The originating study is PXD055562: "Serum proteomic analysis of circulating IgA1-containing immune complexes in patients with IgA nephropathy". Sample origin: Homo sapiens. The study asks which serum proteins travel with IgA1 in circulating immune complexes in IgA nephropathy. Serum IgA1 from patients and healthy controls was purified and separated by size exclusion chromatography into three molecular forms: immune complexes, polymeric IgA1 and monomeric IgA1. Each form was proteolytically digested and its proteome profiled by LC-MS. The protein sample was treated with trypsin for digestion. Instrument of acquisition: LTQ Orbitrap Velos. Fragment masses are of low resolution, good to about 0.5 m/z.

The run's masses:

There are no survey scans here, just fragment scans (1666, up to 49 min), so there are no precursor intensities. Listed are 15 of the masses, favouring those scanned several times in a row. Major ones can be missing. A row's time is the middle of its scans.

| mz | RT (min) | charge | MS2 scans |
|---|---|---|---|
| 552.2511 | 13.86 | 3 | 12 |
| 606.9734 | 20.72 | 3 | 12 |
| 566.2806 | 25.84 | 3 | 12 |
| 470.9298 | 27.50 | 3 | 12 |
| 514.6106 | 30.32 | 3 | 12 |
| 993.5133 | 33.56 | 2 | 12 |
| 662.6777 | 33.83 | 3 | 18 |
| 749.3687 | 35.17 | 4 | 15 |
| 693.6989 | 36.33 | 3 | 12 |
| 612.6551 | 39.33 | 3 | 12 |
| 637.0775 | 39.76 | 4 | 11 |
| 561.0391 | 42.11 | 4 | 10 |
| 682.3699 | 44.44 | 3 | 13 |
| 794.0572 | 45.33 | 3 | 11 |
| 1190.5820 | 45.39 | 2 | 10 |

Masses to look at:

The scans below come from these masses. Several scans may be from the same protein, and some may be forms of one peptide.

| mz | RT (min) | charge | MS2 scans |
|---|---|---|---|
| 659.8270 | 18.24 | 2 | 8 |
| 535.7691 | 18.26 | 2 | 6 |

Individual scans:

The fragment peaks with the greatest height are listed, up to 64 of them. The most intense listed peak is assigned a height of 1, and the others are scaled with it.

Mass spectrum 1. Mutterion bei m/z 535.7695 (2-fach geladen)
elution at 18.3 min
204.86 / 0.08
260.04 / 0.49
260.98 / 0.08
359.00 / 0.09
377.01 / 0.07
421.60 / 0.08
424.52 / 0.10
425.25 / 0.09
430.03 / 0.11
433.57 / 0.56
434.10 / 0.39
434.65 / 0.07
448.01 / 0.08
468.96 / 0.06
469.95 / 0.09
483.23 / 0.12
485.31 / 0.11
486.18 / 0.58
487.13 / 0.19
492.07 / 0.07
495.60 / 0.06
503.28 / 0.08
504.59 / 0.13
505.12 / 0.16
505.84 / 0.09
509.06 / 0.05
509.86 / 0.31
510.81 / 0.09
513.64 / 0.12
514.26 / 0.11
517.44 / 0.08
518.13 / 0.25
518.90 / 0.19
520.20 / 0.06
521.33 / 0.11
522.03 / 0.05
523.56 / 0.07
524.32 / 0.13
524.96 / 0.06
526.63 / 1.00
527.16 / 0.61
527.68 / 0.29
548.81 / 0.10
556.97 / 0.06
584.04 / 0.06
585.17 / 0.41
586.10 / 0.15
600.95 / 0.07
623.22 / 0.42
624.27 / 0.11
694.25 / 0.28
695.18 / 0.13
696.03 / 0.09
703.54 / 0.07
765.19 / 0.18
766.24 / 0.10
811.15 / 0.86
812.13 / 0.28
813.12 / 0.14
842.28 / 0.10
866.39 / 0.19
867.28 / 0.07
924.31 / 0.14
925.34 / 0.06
Sequence: TCTAAHPELK
Chance of being right: 99%
Peak identities: 260.04 [y2]; 486.18 [y4]; 623.22 [y5]; 694.25 [y6]; 765.19 [y7]; 866.39 [y8]; 433.57 [y8^2]; 485.31 [y9^2]; 204.86 [b2]; 377.01 [b4]; 448.01 [b5]; 585.17 [b6]; 811.15 [b8]; 924.31 [b9]; 359.00 [b4-18]; 430.03 [b5-18]; 526.63 [prec-18^2]; 487.13 [y4+i]; 586.10 [b6+i]; 624.27 [y5+i]; 695.18 [y6+i]; 766.24 [y7+i]; 812.13 [b8+i]; 867.28 [y8+i]; 925.34 [b9+i]

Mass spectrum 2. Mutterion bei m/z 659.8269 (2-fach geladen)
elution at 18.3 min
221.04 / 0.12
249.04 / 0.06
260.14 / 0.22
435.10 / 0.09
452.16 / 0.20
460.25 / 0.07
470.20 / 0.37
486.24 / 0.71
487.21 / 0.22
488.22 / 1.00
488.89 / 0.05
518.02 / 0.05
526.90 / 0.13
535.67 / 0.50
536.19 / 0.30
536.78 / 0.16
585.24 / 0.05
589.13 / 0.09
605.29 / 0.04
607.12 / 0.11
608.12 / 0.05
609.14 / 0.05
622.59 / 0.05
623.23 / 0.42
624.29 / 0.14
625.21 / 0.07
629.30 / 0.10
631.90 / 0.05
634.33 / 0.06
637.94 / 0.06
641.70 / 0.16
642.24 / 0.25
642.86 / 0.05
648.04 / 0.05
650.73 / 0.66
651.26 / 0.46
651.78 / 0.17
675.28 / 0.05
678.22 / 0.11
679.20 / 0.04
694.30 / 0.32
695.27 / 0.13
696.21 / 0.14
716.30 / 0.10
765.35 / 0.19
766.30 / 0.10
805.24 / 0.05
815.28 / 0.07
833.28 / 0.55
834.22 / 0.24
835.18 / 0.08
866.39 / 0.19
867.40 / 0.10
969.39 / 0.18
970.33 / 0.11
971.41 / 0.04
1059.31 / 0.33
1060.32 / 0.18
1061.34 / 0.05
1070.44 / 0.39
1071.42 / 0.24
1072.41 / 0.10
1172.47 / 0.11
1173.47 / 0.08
Compared with scan 1, the neutral mass is about 248.11 Da heavier. The peaks in common include that scan's y2, y4, y5, y6, y7 and y8. Shifted by that mass: scan 1's b4 to 625.21 (b6 here), b5 to 696.21 (b7 here), b6 to 833.28 (b8 here), b8 to 1059.31 (b10 here), b9 to 1172.47 (b11 here).
Sequence: TFTCTAAHPELK
Chance of being right: 99%
Peak identities: 260.14 [y2]; 486.24 [y4]; 623.23 [y5]; 694.30 [y6]; 765.35 [y7]; 866.39 [y8]; 969.39 [y9]; 1070.44 [y10]; 535.67 [y10^2]; 249.04 [b2]; 625.21 [b6]; 696.21 [b7]; 833.28 [b8]; 1059.31 [b10]; 1172.47 [b11]; 605.29 [y5-18]; 435.10 [b4-18]; 607.12 [b6-18]; 678.22 [b7-18]; 815.28 [b8-18]; 221.04 [a2]; 805.24 [a8]; 650.73 [prec-18^2]; 487.21 [y4+i]; 608.12 [b6-18+i]; 624.29 [y5+i]; 695.27 [y6+i]; 766.30 [y7+i]; 834.22 [b8+i]; 867.40 [y8+i]; 970.33 [y9+i]; 1060.32 [b10+i]; 1071.42 [y10+i]; 1173.47 [b11+i]

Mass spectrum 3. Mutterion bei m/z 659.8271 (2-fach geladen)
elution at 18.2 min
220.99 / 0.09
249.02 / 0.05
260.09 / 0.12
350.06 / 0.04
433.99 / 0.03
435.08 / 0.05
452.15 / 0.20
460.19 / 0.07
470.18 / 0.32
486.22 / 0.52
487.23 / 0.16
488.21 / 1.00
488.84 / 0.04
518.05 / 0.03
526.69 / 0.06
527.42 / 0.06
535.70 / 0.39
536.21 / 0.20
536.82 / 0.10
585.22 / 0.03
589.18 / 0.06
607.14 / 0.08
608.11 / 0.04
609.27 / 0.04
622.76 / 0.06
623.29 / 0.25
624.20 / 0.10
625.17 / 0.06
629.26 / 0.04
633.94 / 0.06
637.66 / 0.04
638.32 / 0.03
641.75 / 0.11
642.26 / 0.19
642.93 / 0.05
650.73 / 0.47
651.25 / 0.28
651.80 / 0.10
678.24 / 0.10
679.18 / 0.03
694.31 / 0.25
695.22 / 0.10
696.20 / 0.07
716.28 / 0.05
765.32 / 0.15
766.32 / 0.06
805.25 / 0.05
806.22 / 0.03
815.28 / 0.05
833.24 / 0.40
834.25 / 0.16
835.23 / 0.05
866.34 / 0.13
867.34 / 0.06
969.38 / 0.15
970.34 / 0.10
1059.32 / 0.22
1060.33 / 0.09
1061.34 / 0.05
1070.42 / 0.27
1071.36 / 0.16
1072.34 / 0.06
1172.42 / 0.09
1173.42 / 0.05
Same precursor as scan 2 and at about the same time. Recurring here: that scan's y4, y5, y6, y7, y8, y9, y10 and y10^2.
Sequence: TFTCTAAHPELK
Chance of being right: 99%
Peak identities: 260.09 [y2]; 486.22 [y4]; 623.29 [y5]; 694.31 [y6]; 765.32 [y7]; 866.34 [y8]; 969.38 [y9]; 1070.42 [y10]; 535.70 [y10^2]; 249.02 [b2]; 350.06 [b3]; 625.17 [b6]; 696.20 [b7]; 833.24 [b8]; 1059.32 [b10]; 1172.42 [b11]; 435.08 [b4-18]; 607.14 [b6-18]; 678.24 [b7-18]; 815.28 [b8-18]; 220.99 [a2]; 805.25 [a8]; 650.73 [prec-18^2]; 487.23 [y4+i]; 608.11 [b6-18+i]; 624.20 [y5+i]; 679.18 [b7-18+i]; 695.22 [y6+i]; 766.32 [y7+i]; 834.25 [b8+i]; 867.34 [y8+i]; 970.34 [y9+i]; 1060.33 [b10+i]; 1071.36 [y10+i]; 1173.42 [b11+i]

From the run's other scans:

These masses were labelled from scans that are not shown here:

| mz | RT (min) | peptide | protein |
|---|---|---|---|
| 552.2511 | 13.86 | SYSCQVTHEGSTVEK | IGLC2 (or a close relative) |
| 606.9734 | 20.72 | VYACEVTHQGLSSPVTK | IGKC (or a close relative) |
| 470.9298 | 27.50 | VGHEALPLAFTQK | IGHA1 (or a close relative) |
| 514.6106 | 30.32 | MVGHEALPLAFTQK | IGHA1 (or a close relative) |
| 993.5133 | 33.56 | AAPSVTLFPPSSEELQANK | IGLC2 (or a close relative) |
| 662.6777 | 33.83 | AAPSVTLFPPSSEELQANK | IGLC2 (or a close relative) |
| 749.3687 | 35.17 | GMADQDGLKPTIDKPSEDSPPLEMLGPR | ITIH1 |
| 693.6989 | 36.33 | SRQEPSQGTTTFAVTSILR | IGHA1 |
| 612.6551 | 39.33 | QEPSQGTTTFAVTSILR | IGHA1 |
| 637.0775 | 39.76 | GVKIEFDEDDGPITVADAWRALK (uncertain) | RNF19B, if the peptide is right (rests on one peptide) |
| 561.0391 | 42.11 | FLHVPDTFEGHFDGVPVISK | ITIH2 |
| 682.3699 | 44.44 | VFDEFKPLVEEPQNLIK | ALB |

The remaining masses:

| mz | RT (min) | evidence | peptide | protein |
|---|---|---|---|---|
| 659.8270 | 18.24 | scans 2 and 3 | TFTCTAAHPELK | IGHA2 (or a close relative) |
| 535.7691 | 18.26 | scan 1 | TCTAAHPELK | IGHA2 (or a close relative) |
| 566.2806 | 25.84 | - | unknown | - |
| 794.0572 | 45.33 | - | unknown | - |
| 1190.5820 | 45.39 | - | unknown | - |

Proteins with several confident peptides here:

- Scans 1, 2 and 3: 2 peptides of Immunoglobulin heavy constant alpha 2 (IGHA2, P01877). These scans cover residues 188-199 of its 391 residues. Each could also come from a close relative.